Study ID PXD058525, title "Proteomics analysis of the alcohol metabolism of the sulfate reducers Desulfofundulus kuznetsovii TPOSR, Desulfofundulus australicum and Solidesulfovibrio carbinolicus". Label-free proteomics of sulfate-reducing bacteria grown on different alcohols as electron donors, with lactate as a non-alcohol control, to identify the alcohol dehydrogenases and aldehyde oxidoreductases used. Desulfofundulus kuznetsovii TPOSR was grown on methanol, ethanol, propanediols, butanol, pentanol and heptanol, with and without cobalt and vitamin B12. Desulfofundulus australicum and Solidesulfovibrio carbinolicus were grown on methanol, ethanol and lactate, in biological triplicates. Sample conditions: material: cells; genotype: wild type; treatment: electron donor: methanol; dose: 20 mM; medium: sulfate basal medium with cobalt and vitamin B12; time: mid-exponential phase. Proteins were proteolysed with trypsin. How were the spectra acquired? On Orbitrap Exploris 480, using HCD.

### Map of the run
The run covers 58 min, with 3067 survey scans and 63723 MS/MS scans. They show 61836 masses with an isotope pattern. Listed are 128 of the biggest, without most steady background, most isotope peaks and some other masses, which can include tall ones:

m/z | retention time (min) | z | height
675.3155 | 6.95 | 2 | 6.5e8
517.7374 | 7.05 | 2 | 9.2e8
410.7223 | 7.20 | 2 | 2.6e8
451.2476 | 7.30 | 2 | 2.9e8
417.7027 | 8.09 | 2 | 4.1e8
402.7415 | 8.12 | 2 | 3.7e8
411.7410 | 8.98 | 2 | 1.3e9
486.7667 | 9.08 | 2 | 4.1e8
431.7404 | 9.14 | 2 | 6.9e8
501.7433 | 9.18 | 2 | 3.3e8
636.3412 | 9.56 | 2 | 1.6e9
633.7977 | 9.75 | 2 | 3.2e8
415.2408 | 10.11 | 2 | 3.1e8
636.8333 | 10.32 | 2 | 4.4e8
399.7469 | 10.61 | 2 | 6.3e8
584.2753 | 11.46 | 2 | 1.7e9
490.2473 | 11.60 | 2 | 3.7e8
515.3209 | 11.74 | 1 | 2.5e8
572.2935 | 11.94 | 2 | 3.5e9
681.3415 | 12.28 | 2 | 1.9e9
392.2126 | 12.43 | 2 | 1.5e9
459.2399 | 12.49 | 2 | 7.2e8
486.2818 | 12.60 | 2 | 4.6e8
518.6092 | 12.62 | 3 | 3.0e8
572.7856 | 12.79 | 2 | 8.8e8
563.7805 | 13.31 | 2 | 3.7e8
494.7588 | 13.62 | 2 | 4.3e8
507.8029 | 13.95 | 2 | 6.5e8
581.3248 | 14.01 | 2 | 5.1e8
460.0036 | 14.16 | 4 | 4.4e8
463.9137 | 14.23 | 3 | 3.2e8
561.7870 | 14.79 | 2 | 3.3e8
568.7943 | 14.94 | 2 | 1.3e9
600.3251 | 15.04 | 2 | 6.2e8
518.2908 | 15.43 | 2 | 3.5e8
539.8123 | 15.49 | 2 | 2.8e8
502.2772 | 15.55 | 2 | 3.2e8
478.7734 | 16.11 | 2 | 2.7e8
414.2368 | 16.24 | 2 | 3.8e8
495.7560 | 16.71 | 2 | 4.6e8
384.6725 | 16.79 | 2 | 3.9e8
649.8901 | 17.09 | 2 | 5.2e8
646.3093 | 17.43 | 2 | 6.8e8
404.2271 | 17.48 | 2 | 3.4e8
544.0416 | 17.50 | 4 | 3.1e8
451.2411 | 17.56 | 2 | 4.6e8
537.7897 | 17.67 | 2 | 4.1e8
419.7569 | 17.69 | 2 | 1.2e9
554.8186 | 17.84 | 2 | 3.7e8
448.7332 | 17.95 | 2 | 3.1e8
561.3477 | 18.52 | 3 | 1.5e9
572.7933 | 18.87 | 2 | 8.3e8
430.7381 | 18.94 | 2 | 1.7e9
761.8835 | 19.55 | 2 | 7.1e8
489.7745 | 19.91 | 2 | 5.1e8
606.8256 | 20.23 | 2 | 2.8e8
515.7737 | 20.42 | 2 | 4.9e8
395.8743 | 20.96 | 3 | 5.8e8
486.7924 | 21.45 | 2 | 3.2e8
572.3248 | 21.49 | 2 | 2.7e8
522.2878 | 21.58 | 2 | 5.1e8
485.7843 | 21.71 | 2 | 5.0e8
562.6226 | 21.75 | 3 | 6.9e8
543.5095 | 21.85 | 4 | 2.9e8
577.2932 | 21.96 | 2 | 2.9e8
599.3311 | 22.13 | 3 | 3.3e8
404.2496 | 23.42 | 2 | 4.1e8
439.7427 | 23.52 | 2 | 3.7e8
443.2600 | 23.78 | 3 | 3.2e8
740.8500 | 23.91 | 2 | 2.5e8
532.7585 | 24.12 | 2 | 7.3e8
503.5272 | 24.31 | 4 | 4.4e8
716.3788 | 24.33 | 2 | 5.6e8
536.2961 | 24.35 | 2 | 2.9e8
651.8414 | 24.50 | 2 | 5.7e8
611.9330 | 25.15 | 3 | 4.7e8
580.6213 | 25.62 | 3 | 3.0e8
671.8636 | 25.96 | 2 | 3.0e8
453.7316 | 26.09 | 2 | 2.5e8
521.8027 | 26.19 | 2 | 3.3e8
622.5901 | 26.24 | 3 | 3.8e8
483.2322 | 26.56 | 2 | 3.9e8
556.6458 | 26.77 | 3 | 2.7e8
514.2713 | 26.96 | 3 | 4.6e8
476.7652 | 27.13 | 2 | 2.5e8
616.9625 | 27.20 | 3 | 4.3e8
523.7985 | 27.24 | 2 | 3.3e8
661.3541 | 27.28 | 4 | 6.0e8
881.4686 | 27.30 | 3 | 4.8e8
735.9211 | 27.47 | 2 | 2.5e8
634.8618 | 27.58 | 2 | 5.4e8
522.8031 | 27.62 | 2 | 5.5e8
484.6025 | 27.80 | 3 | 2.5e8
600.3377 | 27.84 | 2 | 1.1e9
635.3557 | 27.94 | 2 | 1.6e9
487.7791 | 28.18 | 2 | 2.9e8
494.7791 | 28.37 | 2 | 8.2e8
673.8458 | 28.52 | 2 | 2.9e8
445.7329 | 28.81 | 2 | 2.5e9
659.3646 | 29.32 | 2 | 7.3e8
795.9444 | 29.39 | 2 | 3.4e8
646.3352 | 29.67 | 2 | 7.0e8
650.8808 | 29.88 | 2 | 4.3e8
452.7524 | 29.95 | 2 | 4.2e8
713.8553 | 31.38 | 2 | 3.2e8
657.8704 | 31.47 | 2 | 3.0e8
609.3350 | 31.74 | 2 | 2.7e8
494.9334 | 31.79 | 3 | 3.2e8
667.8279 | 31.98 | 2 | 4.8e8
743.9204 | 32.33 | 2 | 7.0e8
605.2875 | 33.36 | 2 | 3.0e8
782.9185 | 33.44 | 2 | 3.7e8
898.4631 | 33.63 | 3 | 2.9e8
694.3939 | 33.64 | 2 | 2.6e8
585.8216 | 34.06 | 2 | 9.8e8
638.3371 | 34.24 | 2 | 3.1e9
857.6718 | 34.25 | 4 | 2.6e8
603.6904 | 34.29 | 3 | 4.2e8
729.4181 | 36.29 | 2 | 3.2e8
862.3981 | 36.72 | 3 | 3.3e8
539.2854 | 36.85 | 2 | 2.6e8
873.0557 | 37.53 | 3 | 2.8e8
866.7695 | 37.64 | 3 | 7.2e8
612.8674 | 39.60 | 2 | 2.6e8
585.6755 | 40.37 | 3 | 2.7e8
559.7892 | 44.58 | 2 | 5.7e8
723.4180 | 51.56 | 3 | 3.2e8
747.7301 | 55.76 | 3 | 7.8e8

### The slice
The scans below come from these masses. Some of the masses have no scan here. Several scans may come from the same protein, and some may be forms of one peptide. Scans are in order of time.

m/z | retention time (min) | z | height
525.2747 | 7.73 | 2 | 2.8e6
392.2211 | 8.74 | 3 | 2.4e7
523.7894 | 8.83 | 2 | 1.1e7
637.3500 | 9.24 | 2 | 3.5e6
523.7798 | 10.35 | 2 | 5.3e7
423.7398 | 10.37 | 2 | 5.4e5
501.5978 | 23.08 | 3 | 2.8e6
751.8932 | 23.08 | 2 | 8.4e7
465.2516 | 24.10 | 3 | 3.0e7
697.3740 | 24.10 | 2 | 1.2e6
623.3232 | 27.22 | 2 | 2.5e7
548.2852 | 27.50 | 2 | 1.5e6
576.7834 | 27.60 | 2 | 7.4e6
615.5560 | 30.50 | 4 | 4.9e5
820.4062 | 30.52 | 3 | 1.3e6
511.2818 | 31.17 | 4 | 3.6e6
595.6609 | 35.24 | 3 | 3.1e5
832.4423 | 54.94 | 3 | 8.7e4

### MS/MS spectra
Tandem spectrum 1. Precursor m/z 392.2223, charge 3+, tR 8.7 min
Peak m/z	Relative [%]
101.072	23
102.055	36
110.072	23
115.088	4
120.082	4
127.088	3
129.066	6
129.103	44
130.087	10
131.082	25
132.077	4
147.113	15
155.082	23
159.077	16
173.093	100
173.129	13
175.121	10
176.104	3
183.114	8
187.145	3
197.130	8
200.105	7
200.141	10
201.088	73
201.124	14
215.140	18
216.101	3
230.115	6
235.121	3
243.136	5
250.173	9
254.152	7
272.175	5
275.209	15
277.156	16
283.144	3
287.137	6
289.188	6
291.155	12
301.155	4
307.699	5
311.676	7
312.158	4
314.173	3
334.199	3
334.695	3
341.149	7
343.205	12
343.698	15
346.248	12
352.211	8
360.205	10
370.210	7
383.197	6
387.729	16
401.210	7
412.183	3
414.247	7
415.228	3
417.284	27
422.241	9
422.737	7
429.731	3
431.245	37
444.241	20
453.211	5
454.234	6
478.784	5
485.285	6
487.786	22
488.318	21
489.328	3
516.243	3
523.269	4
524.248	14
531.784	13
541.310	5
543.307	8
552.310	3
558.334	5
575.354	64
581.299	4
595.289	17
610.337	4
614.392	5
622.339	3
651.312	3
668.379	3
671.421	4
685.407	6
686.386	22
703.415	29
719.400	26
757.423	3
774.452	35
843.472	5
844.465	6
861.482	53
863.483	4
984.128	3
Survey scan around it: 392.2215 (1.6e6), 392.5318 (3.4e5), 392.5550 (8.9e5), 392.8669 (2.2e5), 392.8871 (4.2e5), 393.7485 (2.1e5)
Interpretation: AEISAQSAAAKK
Posterior probability: 99%
Assigned peaks:
| m/z | ion |
|---|---|
| 101.072 | immonium Q |
| 102.055 | immonium E |
| 129.103 | y1-H2O |
| 130.087 | y1-NH3 |
| 131.082 | int SA-CO |
| 147.113 | y1 |
| 159.077 | int SA |
| 173.093 | a2 |
| 173.129 | int IS-CO |
| 183.114 | int IS-H2O |
| 200.105 | int AQ |
| 200.141 | int AK |
| 201.088 | b2 |
| 201.124 | int IS |
| 215.140 | int EI-CO |
| 216.101 | int QS |
| 230.115 | int SAA |
| 243.136 | int EI |
| 275.209 | y2 |
| 287.137 | int SAQ |
| 301.155 | int SAAA |
| 314.173 | b3 |
| 343.205 | y7-H2O++ |
| 343.698 | y7-NH3++ |
| 346.248 | y3 |
| 352.211 | y7++ |
| 383.197 | b4-H2O |
| 387.729 | y8++ |
| 401.210 | b4 |
| 417.284 | y4 |
| 422.241 | y9-H2O++ |
| 422.737 | y9-NH3++ |
| 431.245 | y9++ |
| 454.234 | b5-H2O |
| 478.784 | y10-H2O++ |
| 487.786 | y10++ |
| 488.318 | y5 |
| 543.307 | y11-H2O++ |
| 552.310 | y11++ |
| 575.354 | y6 |
| 685.407 | y7-H2O |
| 686.386 | y7-NH3 |
| 703.415 | y7 |
| 757.423 | y8-NH3 |
| 774.452 | y8 |
| 843.472 | y9-H2O |
| 844.465 | y9-NH3 |
| 861.482 | y9 |

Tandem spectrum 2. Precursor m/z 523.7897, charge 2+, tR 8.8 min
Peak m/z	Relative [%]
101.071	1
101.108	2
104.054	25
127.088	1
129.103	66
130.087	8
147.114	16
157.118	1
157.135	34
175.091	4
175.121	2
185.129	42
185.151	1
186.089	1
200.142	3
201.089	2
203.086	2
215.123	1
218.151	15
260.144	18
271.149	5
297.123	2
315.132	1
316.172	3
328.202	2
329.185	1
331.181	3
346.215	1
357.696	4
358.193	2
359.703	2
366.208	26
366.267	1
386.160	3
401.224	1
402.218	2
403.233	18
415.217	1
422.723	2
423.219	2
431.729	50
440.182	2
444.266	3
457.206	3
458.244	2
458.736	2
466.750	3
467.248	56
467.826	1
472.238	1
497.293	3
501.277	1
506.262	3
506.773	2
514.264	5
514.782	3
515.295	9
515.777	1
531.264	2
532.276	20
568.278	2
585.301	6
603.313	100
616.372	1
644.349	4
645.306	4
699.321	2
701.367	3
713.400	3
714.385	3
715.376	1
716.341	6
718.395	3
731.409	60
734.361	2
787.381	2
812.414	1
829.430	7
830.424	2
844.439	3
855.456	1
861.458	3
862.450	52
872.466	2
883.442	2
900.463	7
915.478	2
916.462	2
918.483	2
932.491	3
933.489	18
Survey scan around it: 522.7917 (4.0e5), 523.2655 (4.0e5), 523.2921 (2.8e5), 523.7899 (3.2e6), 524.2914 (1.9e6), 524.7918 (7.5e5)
Interpretation: LAMKAEGQAK
Posterior probability: 99%
Assigned peaks:
| m/z | ion |
|---|---|
| 101.071 | immonium Q |
| 101.108 | immonium K |
| 104.054 | immonium M |
| 129.103 | y1-H2O |
| 130.087 | y1-NH3 |
| 147.114 | y1 |
| 157.135 | a2 |
| 175.091 | int AM-CO |
| 185.129 | b2 |
| 186.089 | int GQ |
| 200.142 | y2-H2O |
| 201.089 | int AE |
| 203.086 | int AM |
| 218.151 | y2 |
| 260.144 | int MK |
| 297.123 | int EGQ-H2O |
| 315.132 | int EGQ |
| 316.172 | b3 |
| 328.202 | y3-H2O |
| 329.185 | y3-NH3 |
| 331.181 | int AMK |
| 357.696 | y7-NH3++ |
| 366.208 | y7++ |
| 402.218 | int AMKA |
| 403.233 | y4 |
| 415.217 | b8++ |
| 422.723 | y8-H2O++ |
| 423.219 | y8-NH3++ |
| 431.729 | y8++ |
| 444.266 | b4 |
| 458.244 | y9-H2O++ |
| 458.736 | y9-NH3++ |
| 467.248 | y9++ |
| 497.293 | b5-H2O |
| 514.264 | y5-H2O |
| 514.782 | precursor-H2O++ |
| 532.276 | y5 |
| 585.301 | y6-H2O |
| 603.313 | y6 |
| 644.349 | b6 |
| 701.367 | b7 |
| 713.400 | y7-H2O |
| 714.385 | y7-NH3 |
| 731.409 | y7 |
| 829.430 | b8 |
| 844.439 | y8-H2O |
| 862.450 | y8 |
| 872.466 | a9 |
| 883.442 | b9-NH3 |
| 900.463 | b9 |
| 915.478 | y9-H2O |
| 916.462 | y9-NH3 |
| 933.489 | y9 |

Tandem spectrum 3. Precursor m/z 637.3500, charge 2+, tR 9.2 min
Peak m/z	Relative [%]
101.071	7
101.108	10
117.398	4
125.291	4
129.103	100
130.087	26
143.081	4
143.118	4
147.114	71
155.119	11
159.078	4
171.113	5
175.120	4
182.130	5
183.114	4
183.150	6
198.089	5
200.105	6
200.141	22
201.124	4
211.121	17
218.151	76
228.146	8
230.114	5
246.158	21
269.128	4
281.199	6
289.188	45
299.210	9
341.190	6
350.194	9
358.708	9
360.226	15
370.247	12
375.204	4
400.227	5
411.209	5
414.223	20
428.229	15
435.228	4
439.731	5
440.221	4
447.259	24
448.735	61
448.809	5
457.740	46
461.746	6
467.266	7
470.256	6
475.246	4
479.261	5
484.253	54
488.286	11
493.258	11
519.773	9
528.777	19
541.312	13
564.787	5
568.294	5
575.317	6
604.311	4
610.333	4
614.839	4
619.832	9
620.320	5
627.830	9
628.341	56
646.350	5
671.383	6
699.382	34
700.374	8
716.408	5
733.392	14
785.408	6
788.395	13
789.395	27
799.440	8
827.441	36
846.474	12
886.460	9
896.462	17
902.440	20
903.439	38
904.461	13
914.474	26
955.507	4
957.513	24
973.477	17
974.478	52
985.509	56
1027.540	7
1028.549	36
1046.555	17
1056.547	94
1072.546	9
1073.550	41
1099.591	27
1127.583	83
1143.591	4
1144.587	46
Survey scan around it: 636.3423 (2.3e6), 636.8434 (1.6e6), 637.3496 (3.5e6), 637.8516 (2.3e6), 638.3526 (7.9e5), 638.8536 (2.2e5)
Interpretation: ARAEISAQSAAAK
Posterior probability: 99%
Assigned peaks:
| m/z | ion |
|---|---|
| 101.071 | immonium Q |
| 101.108 | immonium K |
| 129.103 | y1-H2O |
| 130.087 | y1-NH3 |
| 143.081 | int AA |
| 147.114 | y1 |
| 159.078 | int SA |
| 200.105 | int AQ |
| 200.141 | y2-H2O |
| 201.124 | y2-NH3 |
| 211.121 | b2-NH3 |
| 218.151 | y2 |
| 228.146 | b2 |
| 230.114 | int SAA |
| 289.188 | y3 |
| 341.190 | b7-H2O++ |
| 350.194 | b7++ |
| 360.226 | y4 |
| 414.223 | b8++ |
| 428.229 | b4 |
| 447.259 | y5 |
| 448.735 | b9-H2O++ |
| 457.740 | b9++ |
| 484.253 | b10-H2O++ |
| 493.258 | b10++ |
| 519.773 | b11-H2O++ |
| 528.777 | b11++ |
| 541.312 | b5 |
| 575.317 | y6 |
| 610.333 | b6-H2O |
| 628.341 | b6 |
| 646.350 | y7 |
| 671.383 | a7 |
| 699.382 | b7 |
| 733.392 | y8 |
| 799.440 | a8 |
| 827.441 | b8 |
| 846.474 | y9 |
| 896.462 | b9-H2O |
| 914.474 | b9 |
| 957.513 | y10-H2O |
| 985.509 | b10 |
| 1028.549 | y11-H2O |
| 1046.555 | y11 |
| 1056.547 | b11 |
| 1099.591 | a12 |
| 1127.583 | b12 |

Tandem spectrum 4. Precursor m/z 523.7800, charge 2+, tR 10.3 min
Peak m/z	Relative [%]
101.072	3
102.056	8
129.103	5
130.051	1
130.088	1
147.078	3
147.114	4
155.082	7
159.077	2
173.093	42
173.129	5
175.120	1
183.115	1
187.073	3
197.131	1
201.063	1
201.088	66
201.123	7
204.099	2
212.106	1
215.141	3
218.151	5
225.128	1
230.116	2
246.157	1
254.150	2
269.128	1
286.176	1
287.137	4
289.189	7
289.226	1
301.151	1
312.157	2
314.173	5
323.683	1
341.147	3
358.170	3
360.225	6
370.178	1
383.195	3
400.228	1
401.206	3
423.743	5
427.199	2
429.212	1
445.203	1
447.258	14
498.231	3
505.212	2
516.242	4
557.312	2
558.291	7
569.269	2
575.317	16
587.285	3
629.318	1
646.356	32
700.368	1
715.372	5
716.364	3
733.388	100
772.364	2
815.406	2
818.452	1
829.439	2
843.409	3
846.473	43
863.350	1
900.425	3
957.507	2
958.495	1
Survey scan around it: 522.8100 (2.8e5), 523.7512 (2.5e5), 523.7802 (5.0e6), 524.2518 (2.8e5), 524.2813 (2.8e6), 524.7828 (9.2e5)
Against scan 1, this peptide measures about 128.10 Da lighter. The peaks in common include scan 1's b2, b3, b4 and y1. Moved by the same mass: scan 1's y3 to 218.151 (y2 here), y4 to 289.189 (y3 here), y5 to 360.225 (y4 here), y6 to 447.258 (y5 here), y7 to 575.317 (y6 here).
Interpretation: AEISAQSAAAK
Posterior probability: 99%
Assigned peaks:
| m/z | ion |
|---|---|
| 101.072 | immonium Q |
| 102.056 | immonium E |
| 129.103 | y1-H2O |
| 130.088 | y1-NH3 |
| 147.114 | y1 |
| 159.077 | int SA |
| 173.093 | a2 |
| 201.088 | b2 |
| 201.123 | y2-NH3 |
| 212.106 | int SAA-H2O |
| 218.151 | y2 |
| 230.116 | int SAA |
| 269.128 | int SAQ-H2O |
| 286.176 | a3 |
| 287.137 | int SAQ |
| 289.189 | y3 |
| 301.151 | int SAAA |
| 314.173 | b3 |
| 323.683 | y7++ |
| 360.225 | y4 |
| 383.195 | b4-H2O |
| 401.206 | b4 |
| 423.743 | y9++ |
| 447.258 | y5 |
| 557.312 | y6-H2O |
| 558.291 | y6-NH3 |
| 575.317 | y6 |
| 646.356 | y7 |
| 715.372 | y8-H2O |
| 716.364 | y8-NH3 |
| 733.388 | y8 |
| 829.439 | y9-NH3 |
| 846.473 | y9 |
| 957.507 | y10-H2O |
| 958.495 | y10-NH3 |

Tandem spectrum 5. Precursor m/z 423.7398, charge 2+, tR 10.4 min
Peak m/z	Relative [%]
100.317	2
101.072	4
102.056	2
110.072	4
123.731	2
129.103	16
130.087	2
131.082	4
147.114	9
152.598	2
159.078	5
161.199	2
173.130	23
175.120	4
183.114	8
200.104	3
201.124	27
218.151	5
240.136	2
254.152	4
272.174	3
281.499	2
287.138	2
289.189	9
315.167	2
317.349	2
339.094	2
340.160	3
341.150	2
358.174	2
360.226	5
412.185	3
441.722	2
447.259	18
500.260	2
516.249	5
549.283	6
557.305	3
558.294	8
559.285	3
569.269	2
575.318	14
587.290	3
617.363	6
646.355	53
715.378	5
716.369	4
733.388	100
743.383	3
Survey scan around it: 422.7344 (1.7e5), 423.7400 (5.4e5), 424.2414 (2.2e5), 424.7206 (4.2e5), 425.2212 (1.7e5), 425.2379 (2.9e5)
Relative to scan 4, the neutral mass is about 200.08 Da lighter. Recurring here: scan 4's y1, y2, y3, y4, y5, y6, y7 and y8. Shifted by that mass: scan 4's b4 to 201.124 (b2 here).
Interpretation: ISAQSAAAK
Posterior probability: 99%
Assigned peaks:
| m/z | ion |
|---|---|
| 101.072 | immonium Q |
| 129.103 | y1-H2O |
| 130.087 | y1-NH3 |
| 131.082 | int SA-CO |
| 147.114 | y1 |
| 159.078 | int SA |
| 173.130 | a2 |
| 183.114 | b2-H2O |
| 200.104 | int AQ |
| 201.124 | b2 |
| 218.151 | y2 |
| 254.152 | b3-H2O |
| 287.138 | int SAQ |
| 289.189 | y3 |
| 315.167 | y7-NH3++ |
| 358.174 | int AQSA |
| 360.226 | y4 |
| 447.259 | y5 |
| 557.305 | y6-H2O |
| 558.294 | b6 |
| 575.318 | y6 |
| 646.355 | y7 |
| 715.378 | y8-H2O |
| 733.388 | y8 |

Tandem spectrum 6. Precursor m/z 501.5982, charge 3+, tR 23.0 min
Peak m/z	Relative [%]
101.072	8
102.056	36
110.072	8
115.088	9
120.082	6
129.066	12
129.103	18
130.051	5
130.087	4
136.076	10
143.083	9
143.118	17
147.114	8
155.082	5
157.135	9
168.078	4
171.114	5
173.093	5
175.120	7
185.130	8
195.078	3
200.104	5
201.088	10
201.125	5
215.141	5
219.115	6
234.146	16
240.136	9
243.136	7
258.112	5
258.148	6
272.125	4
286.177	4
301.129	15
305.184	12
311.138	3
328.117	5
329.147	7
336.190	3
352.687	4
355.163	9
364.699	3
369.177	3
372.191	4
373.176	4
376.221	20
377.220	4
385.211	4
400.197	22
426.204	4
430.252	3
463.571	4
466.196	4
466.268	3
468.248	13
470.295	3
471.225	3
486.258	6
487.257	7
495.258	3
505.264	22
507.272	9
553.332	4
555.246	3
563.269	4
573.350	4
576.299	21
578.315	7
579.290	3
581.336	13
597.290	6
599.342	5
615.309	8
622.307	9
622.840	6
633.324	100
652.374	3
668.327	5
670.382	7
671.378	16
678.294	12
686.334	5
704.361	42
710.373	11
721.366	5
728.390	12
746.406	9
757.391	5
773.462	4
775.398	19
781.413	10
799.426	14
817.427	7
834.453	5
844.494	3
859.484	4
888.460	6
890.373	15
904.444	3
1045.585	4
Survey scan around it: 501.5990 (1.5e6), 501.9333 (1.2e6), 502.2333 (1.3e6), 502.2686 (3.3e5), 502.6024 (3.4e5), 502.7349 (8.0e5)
Interpretation: EKDLLEAAGAEAASK
Posterior probability: 99%
Assigned peaks:
| m/z | ion |
|---|---|
| 101.072 | int AG-CO |
| 102.056 | a1 |
| 115.088 | int AA-CO |
| 129.066 | int AG |
| 129.103 | y1-H2O |
| 130.087 | y1-NH3 |
| 143.083 | int AA |
| 147.114 | y1 |
| 173.093 | int EA-CO |
| 200.104 | int AAG |
| 201.088 | int EA |
| 215.141 | int LE-CO |
| 234.146 | y2 |
| 240.136 | b2-H2O |
| 243.136 | int LE |
| 258.112 | int GAE |
| 258.148 | b2 |
| 272.125 | int EAA |
| 305.184 | y3 |
| 329.147 | int EAAG |
| 352.687 | y8++ |
| 355.163 | b3-H2O |
| 364.699 | b6++ |
| 373.176 | b3 |
| 376.221 | y4 |
| 385.211 | int LEAA |
| 468.248 | b4-H2O |
| 486.258 | b4 |
| 487.257 | y5-H2O |
| 505.264 | y5 |
| 576.299 | y6 |
| 581.336 | b5-H2O |
| 599.342 | b5 |
| 615.309 | y7-H2O |
| 633.324 | y7 |
| 704.361 | y8 |
| 710.373 | b6-H2O |
| 728.390 | b6 |
| 757.391 | y9-H2O |
| 775.398 | y9 |
| 781.413 | b7-H2O |
| 799.426 | b7 |
| 904.444 | y10 |

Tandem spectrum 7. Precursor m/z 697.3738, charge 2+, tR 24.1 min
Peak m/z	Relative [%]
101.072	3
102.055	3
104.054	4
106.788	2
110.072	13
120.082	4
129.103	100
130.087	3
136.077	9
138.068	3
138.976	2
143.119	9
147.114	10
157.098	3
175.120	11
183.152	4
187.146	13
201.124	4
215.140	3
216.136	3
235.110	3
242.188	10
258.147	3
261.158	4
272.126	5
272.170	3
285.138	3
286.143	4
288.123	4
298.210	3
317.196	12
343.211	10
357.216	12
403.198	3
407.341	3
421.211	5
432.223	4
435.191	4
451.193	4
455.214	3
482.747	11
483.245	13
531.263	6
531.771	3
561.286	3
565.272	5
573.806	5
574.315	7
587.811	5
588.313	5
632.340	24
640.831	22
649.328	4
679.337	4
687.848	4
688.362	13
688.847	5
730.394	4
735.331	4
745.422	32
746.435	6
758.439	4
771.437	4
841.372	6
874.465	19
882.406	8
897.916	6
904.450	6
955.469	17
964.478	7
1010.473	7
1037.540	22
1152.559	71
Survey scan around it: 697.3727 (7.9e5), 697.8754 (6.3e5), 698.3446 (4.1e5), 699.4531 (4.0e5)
Interpretation: LKDYELSLDAAR
Posterior probability: 99%
Assigned peaks:
| m/z | ion |
|---|---|
| 102.055 | immonium E |
| 136.077 | immonium Y |
| 175.120 | y1 |
| 201.124 | int LS |
| 242.188 | b2 |
| 317.196 | y3 |
| 357.216 | b3 |
| 432.223 | y4 |
| 632.340 | y6 |
| 640.831 | y11++ |
| 649.328 | b5 |
| 745.422 | y7 |
| 874.465 | y8 |
| 1037.540 | y9 |
| 1152.559 | y10 |

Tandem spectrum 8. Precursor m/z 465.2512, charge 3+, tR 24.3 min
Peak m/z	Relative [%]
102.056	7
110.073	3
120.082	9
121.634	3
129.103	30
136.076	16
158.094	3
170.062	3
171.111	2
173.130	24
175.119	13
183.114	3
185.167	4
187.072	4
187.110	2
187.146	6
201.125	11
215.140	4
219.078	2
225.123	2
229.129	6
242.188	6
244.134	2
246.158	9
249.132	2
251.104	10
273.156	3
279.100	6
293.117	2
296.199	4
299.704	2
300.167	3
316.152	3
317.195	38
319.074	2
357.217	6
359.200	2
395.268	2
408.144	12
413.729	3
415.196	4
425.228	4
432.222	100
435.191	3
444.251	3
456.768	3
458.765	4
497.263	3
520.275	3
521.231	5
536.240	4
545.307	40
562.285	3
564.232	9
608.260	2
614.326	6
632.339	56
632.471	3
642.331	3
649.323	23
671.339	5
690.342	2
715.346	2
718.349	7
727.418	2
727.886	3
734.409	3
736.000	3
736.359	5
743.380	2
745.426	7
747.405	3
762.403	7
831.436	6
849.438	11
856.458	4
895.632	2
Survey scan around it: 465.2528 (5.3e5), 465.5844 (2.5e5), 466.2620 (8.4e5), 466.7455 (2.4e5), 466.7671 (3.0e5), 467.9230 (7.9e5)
Same neutral mass as scan 7, at another charge and at about the same time. Recurring here: scan 7's b2, b3, b5, y1, y3, y4, y6 and y7.
Interpretation: LKDYELSLDAAR
Posterior probability: 98%
Assigned peaks:
| m/z | ion |
|---|---|
| 102.056 | immonium E |
| 136.076 | immonium Y |
| 158.094 | y1-NH3 |
| 173.130 | int LS-CO |
| 175.119 | y1 |
| 183.114 | int LS-H2O |
| 187.072 | int DA |
| 201.125 | int LS |
| 229.129 | y2-NH3 |
| 242.188 | b2 |
| 246.158 | y2 |
| 251.104 | int DY-CO |
| 273.156 | y5++ |
| 279.100 | int DY |
| 293.117 | int YE |
| 300.167 | y3-NH3 |
| 316.152 | int SLD |
| 317.195 | y3 |
| 357.217 | b3 |
| 408.144 | int DYE |
| 415.196 | y4-NH3 |
| 425.228 | b7++ |
| 432.222 | y4 |
| 520.275 | b4 |
| 521.231 | int DYEL |
| 536.240 | int KDYE |
| 545.307 | y5 |
| 614.326 | y6-H2O |
| 632.339 | y6 |
| 649.323 | b5 |
| 727.418 | y7-H2O |
| 734.409 | a6 |
| 745.426 | y7 |
| 762.403 | b6 |
| 831.436 | b7-H2O |
| 849.438 | b7 |
| 856.458 | y8-H2O |

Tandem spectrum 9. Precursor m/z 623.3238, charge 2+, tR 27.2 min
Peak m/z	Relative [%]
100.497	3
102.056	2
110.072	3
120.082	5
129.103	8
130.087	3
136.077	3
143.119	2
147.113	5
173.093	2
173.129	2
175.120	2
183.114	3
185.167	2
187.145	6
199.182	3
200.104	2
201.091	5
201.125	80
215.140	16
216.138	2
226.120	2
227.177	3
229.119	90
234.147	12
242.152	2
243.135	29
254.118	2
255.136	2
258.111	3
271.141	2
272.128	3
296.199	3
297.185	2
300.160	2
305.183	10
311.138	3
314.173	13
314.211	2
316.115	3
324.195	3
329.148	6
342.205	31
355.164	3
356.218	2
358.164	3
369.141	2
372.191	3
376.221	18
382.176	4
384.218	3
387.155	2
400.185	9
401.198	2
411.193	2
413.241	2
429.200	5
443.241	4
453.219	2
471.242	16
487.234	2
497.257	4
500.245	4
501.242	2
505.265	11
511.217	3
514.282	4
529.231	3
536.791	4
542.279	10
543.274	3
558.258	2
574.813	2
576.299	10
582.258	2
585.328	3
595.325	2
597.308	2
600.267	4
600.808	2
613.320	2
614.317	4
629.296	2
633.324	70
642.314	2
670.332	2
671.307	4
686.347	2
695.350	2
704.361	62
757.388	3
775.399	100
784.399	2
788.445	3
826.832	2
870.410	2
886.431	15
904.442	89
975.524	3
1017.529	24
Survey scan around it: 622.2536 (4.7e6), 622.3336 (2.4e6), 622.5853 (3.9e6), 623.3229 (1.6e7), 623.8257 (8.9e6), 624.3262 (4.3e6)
Against scan 6, this peptide measures about 257.14 Da lighter. Shared peaks include scan 6's y3, y4, y5, y6, y7, y8, y9 and y10. Shifted by that mass: scan 6's b4 to 229.119 (b2 here), b5 to 342.205 (b3 here), b6 to 471.242 (b4 here), b7 to 542.279 (b5 here).
Interpretation: DLLEAAGAEAASK
Posterior probability: 99%
Assigned peaks:
| m/z | ion |
|---|---|
| 102.056 | immonium E |
| 129.103 | y1-H2O |
| 130.087 | y1-NH3 |
| 147.113 | y1 |
| 199.182 | int LL-CO |
| 200.104 | int AAG |
| 201.125 | a2 |
| 215.140 | int LE-CO |
| 216.138 | y2-H2O |
| 227.177 | int LL |
| 229.119 | b2 |
| 234.147 | y2 |
| 243.135 | int LE |
| 258.111 | int GAE |
| 271.141 | int AAGA |
| 272.128 | int EAA |
| 305.183 | y3 |
| 314.173 | int LEA |
| 314.211 | a3 |
| 324.195 | b3-H2O |
| 329.148 | int EAAG |
| 342.205 | b3 |
| 356.218 | int LLE |
| 376.221 | y4 |
| 471.242 | b4 |
| 505.265 | y5 |
| 542.279 | b5 |
| 576.299 | y6 |
| 585.328 | a6 |
| 613.320 | b6 |
| 614.317 | precursor-H2O++ |
| 633.324 | y7 |
| 686.347 | y8-H2O |
| 704.361 | y8 |
| 757.388 | y9-H2O |
| 775.399 | y9 |
| 886.431 | y10-H2O |
| 904.442 | y10 |
| 1017.529 | y11 |

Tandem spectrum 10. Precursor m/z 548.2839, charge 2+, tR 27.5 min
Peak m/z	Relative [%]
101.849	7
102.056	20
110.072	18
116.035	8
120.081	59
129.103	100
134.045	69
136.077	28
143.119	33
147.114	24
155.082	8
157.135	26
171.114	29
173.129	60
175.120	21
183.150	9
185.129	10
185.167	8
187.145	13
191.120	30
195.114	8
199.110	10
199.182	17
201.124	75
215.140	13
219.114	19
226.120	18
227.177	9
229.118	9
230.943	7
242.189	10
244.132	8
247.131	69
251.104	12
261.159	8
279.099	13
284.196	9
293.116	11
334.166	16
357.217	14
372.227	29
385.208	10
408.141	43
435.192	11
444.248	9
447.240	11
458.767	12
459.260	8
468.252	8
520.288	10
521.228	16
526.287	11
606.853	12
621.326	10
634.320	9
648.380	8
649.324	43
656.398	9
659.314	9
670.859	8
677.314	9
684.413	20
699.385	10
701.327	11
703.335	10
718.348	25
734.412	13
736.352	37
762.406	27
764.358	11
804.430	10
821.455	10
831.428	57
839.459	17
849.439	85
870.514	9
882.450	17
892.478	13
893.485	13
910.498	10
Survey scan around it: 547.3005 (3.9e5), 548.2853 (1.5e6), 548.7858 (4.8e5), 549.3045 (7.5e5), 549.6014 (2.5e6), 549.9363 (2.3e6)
Relative to scan 8, this peptide measures about 298.18 Da lighter. Shared peaks include that scan's b2, b3, b4, b5, b6 and b7. Moved by the same mass: scan 8's y4 to 134.045 (y1 here), y5 to 247.131 (y2 here), y6 to 334.166 (y3 here), y7 to 447.240 (y4 here).
Interpretation: LKDYELSLD
Posterior probability: 99%
Assigned peaks:
| m/z | ion |
|---|---|
| 102.056 | immonium E |
| 116.035 | y1-H2O |
| 134.045 | y1 |
| 136.077 | immonium Y |
| 229.118 | y2-H2O |
| 242.189 | b2 |
| 247.131 | y2 |
| 334.166 | y3 |
| 357.217 | b3 |
| 408.141 | int DYE |
| 447.240 | y4 |
| 520.288 | b4 |
| 521.228 | int DYEL |
| 621.326 | a5 |
| 649.324 | b5 |
| 734.412 | a6 |
| 762.406 | b6 |
| 831.428 | b7-H2O |
| 849.439 | b7 |

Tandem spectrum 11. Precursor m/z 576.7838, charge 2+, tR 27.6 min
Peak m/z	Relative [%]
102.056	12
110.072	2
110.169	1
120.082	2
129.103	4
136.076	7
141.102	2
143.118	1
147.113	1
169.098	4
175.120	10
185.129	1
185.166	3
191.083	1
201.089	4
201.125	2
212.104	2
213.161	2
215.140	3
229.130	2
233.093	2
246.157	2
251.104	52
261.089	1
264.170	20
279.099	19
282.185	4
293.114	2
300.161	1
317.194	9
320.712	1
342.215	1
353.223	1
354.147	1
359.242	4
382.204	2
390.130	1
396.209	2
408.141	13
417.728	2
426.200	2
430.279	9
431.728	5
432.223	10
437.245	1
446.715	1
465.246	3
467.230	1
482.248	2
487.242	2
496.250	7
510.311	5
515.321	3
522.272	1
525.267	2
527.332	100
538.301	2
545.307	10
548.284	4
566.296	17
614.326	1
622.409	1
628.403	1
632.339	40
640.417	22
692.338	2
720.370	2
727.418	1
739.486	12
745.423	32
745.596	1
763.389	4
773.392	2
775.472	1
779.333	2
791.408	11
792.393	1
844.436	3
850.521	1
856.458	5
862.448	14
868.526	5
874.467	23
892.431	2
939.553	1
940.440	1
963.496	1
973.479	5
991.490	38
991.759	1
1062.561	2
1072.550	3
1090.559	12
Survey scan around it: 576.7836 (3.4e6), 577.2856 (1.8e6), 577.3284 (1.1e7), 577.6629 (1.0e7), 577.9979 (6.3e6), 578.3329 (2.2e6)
Relative to scan 8, this peptide measures about 241.18 Da lighter. Recurring here: scan 8's y1, y2, y3, y4, y5, y6 and y7. Moved by the same mass: scan 8's b4 to 279.099 (b2 here), b5 to 408.141 (b3 here).
Interpretation: DYELSLDAAR
Posterior probability: 99%
Assigned peaks:
| m/z | ion |
|---|---|
| 102.056 | immonium E |
| 136.076 | immonium Y |
| 175.120 | y1 |
| 229.130 | y2-NH3 |
| 246.157 | y2 |
| 251.104 | a2 |
| 261.089 | b2-H2O |
| 279.099 | b2 |
| 317.194 | y3 |
| 390.130 | b3-H2O |
| 408.141 | b3 |
| 432.223 | y4 |
| 545.307 | y5 |
| 614.326 | y6-H2O |
| 632.339 | y6 |
| 727.418 | y7-H2O |
| 745.423 | y7 |
| 856.458 | y8-H2O |
| 874.467 | y8 |
Probable co-eluting peptide: VLDHTPGAAEVLPAIAR [z=3] - b2 213.161, y3 359.242, y4 430.279, b4 465.246, y5 527.332, b5 566.296, y6 640.417, b7 720.370, y7 739.486, b8 791.408, b9 862.448, y8 868.526, b10 991.490, b11 1090.559

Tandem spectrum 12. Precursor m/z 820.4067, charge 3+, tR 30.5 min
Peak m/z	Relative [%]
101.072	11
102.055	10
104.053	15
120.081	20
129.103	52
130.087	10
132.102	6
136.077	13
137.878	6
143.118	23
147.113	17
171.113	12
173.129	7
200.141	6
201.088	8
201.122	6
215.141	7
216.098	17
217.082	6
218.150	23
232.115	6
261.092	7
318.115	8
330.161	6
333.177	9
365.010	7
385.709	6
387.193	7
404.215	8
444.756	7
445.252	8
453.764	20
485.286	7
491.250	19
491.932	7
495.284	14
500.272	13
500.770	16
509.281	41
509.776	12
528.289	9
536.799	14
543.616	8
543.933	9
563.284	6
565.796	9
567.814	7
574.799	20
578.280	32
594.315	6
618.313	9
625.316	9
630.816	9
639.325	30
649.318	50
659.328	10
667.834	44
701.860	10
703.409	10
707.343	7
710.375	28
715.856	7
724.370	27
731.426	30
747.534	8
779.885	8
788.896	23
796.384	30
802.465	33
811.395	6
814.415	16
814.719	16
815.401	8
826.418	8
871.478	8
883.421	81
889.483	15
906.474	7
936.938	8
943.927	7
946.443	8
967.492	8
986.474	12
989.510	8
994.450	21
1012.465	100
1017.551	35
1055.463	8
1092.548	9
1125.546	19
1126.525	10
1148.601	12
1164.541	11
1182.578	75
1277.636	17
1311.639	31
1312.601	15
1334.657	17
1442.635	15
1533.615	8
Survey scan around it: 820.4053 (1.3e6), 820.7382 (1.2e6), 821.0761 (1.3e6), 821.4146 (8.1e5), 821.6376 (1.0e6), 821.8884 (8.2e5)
Interpretation: KRAEFVASQMEGIESFASSADAK
Posterior probability: 99%
Assigned peaks:
| m/z | ion |
|---|---|
| 101.072 | immonium Q |
| 102.055 | immonium E |
| 104.053 | immonium M |
| 120.081 | immonium F |
| 129.103 | y1-H2O |
| 130.087 | y1-NH3 |
| 143.118 | int VA-CO |
| 147.113 | y1 |
| 171.113 | int VA |
| 200.141 | y2-H2O |
| 201.088 | int AE |
| 201.122 | y2-NH3 |
| 216.098 | int SQ |
| 217.082 | int ES |
| 218.150 | y2 |
| 261.092 | int ME |
| 318.115 | int MEG |
| 333.177 | y3 |
| 387.193 | y4-NH3 |
| 404.215 | y4 |
| 445.252 | b8++ |
| 485.286 | b4 |
| 491.250 | y5 |
| 500.272 | b9-H2O++ |
| 500.770 | b9-NH3++ |
| 509.281 | b9++ |
| 563.284 | y11++ |
| 565.796 | b10-H2O++ |
| 574.799 | b10++ |
| 578.280 | y6 |
| 630.816 | b11-NH3++ |
| 639.325 | b11++ |
| 649.318 | y7 |
| 659.328 | b12-NH3++ |
| 667.834 | b12++ |
| 715.856 | b13-NH3++ |
| 724.370 | b13++ |
| 731.426 | b6 |
| 779.885 | b14-H2O++ |
| 788.896 | b14++ |
| 796.384 | y8 |
| 802.465 | b7 |
| 814.719 | precursor-NH3+++ |
| 871.478 | b8-H2O |
| 883.421 | y9 |
| 889.483 | b8 |
| 994.450 | y10-H2O |
| 1012.465 | y10 |
| 1017.551 | b9 |
| 1125.546 | y11 |
| 1148.601 | b10 |
| 1164.541 | y12-H2O |
| 1182.578 | y12 |
| 1277.636 | b11 |
| 1334.657 | b12 |
| 1442.635 | y14 |

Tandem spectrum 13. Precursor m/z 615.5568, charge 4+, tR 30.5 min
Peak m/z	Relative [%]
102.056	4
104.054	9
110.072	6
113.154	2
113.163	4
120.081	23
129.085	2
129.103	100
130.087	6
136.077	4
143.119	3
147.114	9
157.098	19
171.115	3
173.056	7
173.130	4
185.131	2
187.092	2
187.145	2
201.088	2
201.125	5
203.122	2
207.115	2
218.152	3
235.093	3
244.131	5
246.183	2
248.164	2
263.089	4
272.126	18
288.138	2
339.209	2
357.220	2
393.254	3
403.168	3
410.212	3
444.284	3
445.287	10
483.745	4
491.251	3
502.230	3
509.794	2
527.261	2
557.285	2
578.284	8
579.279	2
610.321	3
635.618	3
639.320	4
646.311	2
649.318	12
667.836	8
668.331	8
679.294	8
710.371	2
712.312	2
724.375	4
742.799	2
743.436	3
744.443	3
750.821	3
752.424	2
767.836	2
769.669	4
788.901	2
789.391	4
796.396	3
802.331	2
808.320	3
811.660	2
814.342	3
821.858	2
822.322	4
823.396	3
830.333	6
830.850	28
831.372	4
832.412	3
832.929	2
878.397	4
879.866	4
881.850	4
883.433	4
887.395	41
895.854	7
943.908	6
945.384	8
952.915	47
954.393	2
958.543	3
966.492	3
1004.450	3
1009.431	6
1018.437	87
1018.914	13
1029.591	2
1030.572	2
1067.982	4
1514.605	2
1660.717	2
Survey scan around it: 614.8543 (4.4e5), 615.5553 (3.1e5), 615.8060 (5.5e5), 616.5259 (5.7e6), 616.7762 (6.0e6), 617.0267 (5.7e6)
Same neutral mass as scan 12, at another charge and at about the same time. The peaks in common include scan 12's b14++, y1, y2, y5, y6, y7, y8 and y9.
Interpretation: KRAEFVASQMEGIESFASSADAK
Posterior probability: 90%
Assigned peaks:
| m/z | ion |
|---|---|
| 102.056 | immonium E |
| 104.054 | immonium M |
| 120.081 | immonium F |
| 129.103 | y1-H2O |
| 130.087 | y1-NH3 |
| 147.114 | y1 |
| 201.125 | y2-NH3 |
| 218.152 | y2 |
| 491.251 | y5 |
| 578.284 | y6 |
| 639.320 | b11++ |
| 649.318 | y7 |
| 667.836 | b12++ |
| 724.375 | b13++ |
| 788.901 | b14++ |
| 796.396 | y8 |
| 823.396 | b15-H2O++ |
| 832.412 | b15++ |
| 883.433 | y9 |

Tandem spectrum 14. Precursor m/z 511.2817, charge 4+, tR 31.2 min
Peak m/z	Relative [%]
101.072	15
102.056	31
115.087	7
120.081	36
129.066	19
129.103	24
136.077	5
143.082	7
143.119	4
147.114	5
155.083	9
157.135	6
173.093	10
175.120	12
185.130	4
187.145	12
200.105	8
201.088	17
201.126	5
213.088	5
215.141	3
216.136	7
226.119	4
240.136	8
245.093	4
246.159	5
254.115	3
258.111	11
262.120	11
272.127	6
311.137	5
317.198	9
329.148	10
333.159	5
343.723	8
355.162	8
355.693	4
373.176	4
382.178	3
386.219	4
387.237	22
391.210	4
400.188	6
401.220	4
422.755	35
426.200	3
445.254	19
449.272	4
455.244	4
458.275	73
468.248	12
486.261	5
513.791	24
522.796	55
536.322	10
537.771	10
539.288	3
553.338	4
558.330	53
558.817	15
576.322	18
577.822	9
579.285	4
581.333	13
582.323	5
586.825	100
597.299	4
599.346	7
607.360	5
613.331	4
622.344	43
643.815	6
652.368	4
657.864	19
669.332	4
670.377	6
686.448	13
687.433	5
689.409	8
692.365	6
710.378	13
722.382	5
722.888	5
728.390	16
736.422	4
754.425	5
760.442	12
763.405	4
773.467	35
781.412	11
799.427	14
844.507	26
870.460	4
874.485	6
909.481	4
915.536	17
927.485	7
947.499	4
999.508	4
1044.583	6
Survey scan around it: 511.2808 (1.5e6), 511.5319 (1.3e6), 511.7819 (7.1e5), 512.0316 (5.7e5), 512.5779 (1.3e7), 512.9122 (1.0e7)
Compared with scan 6, this peptide measures about 539.32 Da heavier. The peaks in common include that scan's b3, b4, b5, b6 and b7. Shifted by that mass, divided by the ion's charge: that scan's y2 to 773.467 (y7 here), y3 to 844.507 (y8 here), y4 to 915.536 (y9 here), y5 to 1044.583 (y10 here), y8++ to 622.344 (y13++ here).
Interpretation: EKDLLEAAGAEAASKLQAAR
Posterior probability: 99%
Assigned peaks:
| m/z | ion |
|---|---|
| 101.072 | immonium Q |
| 102.056 | a1 |
| 115.087 | int AA-CO |
| 129.066 | int AG |
| 143.082 | int AA |
| 173.093 | int EA-CO |
| 175.120 | y1 |
| 200.105 | int QA |
| 201.088 | int EA |
| 216.136 | int SK |
| 240.136 | b2-H2O |
| 246.159 | y2 |
| 254.115 | int EAA-H2O |
| 258.111 | int GAE |
| 272.127 | int EAA |
| 317.198 | y3 |
| 329.148 | int EAAG |
| 343.723 | y6++ |
| 355.162 | b3-H2O |
| 355.693 | b6-H2O++ |
| 373.176 | b3 |
| 387.237 | y7++ |
| 391.210 | b7-H2O++ |
| 422.755 | y8++ |
| 445.254 | y4 |
| 449.272 | y9-H2O++ |
| 455.244 | b9-H2O++ |
| 458.275 | y9++ |
| 468.248 | b4-H2O |
| 486.261 | b4 |
| 513.791 | y10-H2O++ |
| 522.796 | y10++ |
| 558.330 | y5 |
| 577.822 | y12-H2O++ |
| 581.333 | b5-H2O |
| 582.323 | b5-NH3 |
| 586.825 | y12++ |
| 599.346 | b5 |
| 613.331 | y13-H2O++ |
| 622.344 | y13++ |
| 657.864 | y14++ |
| 710.378 | b6-H2O |
| 722.382 | y15++ |
| 722.888 | y15++ isotope |
| 728.390 | b6 |
| 773.467 | y7 |
| 781.412 | b7-H2O |
| 799.427 | b7 |
| 844.507 | y8 |
| 870.460 | b8 |
| 909.481 | b9-H2O |
| 915.536 | y9 |
| 927.485 | b9 |
| 1044.583 | y10 |

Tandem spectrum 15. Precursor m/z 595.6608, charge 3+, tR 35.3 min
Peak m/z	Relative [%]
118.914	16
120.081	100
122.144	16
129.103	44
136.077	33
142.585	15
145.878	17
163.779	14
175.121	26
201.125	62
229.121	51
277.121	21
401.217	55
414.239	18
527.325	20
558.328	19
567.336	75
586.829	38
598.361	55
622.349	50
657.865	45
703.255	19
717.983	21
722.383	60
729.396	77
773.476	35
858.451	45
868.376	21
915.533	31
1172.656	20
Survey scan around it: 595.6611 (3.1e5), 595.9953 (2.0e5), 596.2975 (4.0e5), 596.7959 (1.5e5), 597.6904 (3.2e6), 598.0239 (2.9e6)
Relative to scan 14, the neutral mass is about 257.14 Da lighter. Shared peaks include that scan's y1, y7, y9, y12++, y13++, y14++ and y15++. Moved by the same mass: that scan's b4 to 229.121 (b2 here).
Interpretation: DLLEAAGAEAASKLQAAR
Posterior probability: 99%
Assigned peaks:
| m/z | ion |
|---|---|
| 175.121 | y1 |
| 201.125 | a2 |
| 229.121 | b2 |
| 414.239 | y8-NH3++ |
| 558.328 | y11++ |
| 586.829 | y12++ |
| 622.349 | y13++ |
| 657.865 | y14++ |
| 722.383 | y15++ |
| 773.476 | y7 |
| 915.533 | y9 |
| 1172.656 | y12 |

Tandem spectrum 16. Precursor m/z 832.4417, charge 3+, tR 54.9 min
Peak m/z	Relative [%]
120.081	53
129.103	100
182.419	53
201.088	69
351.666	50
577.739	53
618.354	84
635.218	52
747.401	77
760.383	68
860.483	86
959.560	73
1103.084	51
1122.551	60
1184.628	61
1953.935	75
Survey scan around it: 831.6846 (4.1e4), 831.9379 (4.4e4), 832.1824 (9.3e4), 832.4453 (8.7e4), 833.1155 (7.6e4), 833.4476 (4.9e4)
Interpretation: SDGPLGNPAALELETAVLETATIGR
Posterior probability: 60%
Assigned peaks:
| m/z | ion |
|---|---|
| 618.354 | y6 |
| 747.401 | y7 |
| 860.483 | y8 |
| 959.560 | y9 |
| 1122.551 | b12 |

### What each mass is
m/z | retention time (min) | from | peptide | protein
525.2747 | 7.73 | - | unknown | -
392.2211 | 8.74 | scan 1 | AEISAQSAAAKK | atpF
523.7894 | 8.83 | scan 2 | LAMKAEGQAK | atpF
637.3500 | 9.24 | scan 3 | ARAEISAQSAAAK | atpF
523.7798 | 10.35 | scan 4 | AEISAQSAAAK | atpF
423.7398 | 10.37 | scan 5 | ISAQSAAAK | atpF
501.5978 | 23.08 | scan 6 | EKDLLEAAGAEAASK | atpF
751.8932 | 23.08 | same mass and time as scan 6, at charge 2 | EKDLLEAAGAEAASK | atpF
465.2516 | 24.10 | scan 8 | LKDYELSLDAAR | atpF
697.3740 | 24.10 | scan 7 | LKDYELSLDAAR | atpF
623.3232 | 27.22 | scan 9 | DLLEAAGAEAASK | atpF
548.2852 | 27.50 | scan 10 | LKDYELSLD | atpF
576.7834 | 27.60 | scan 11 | DYELSLDAAR | atpF
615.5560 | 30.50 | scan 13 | KRAEFVASQMEGIESFASSADAK | atpF
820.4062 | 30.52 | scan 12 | KRAEFVASQMEGIESFASSADAK | atpF
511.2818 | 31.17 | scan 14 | EKDLLEAAGAEAASKLQAAR | atpF
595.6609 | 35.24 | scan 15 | DLLEAAGAEAASKLQAAR | atpF
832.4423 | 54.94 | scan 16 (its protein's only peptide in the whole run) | SDGPLGNPAALELETAVLETATIGR (uncertain) | Transcriptional regulator (A0A4P6HI74), if the peptide is right (rests on one peptide)

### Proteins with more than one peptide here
- Scans 1, 2, 3, 4, 5, 6, 7, 8, 9, 10, 11, 12, 13, 14 and 15: 13 peptides of ATP synthase subunit b (atpF, A0A4P6HQP9, Solidesulfovibrio carbinolicus). These scans cover residues 36-70 and 78-119 of its 139 residues.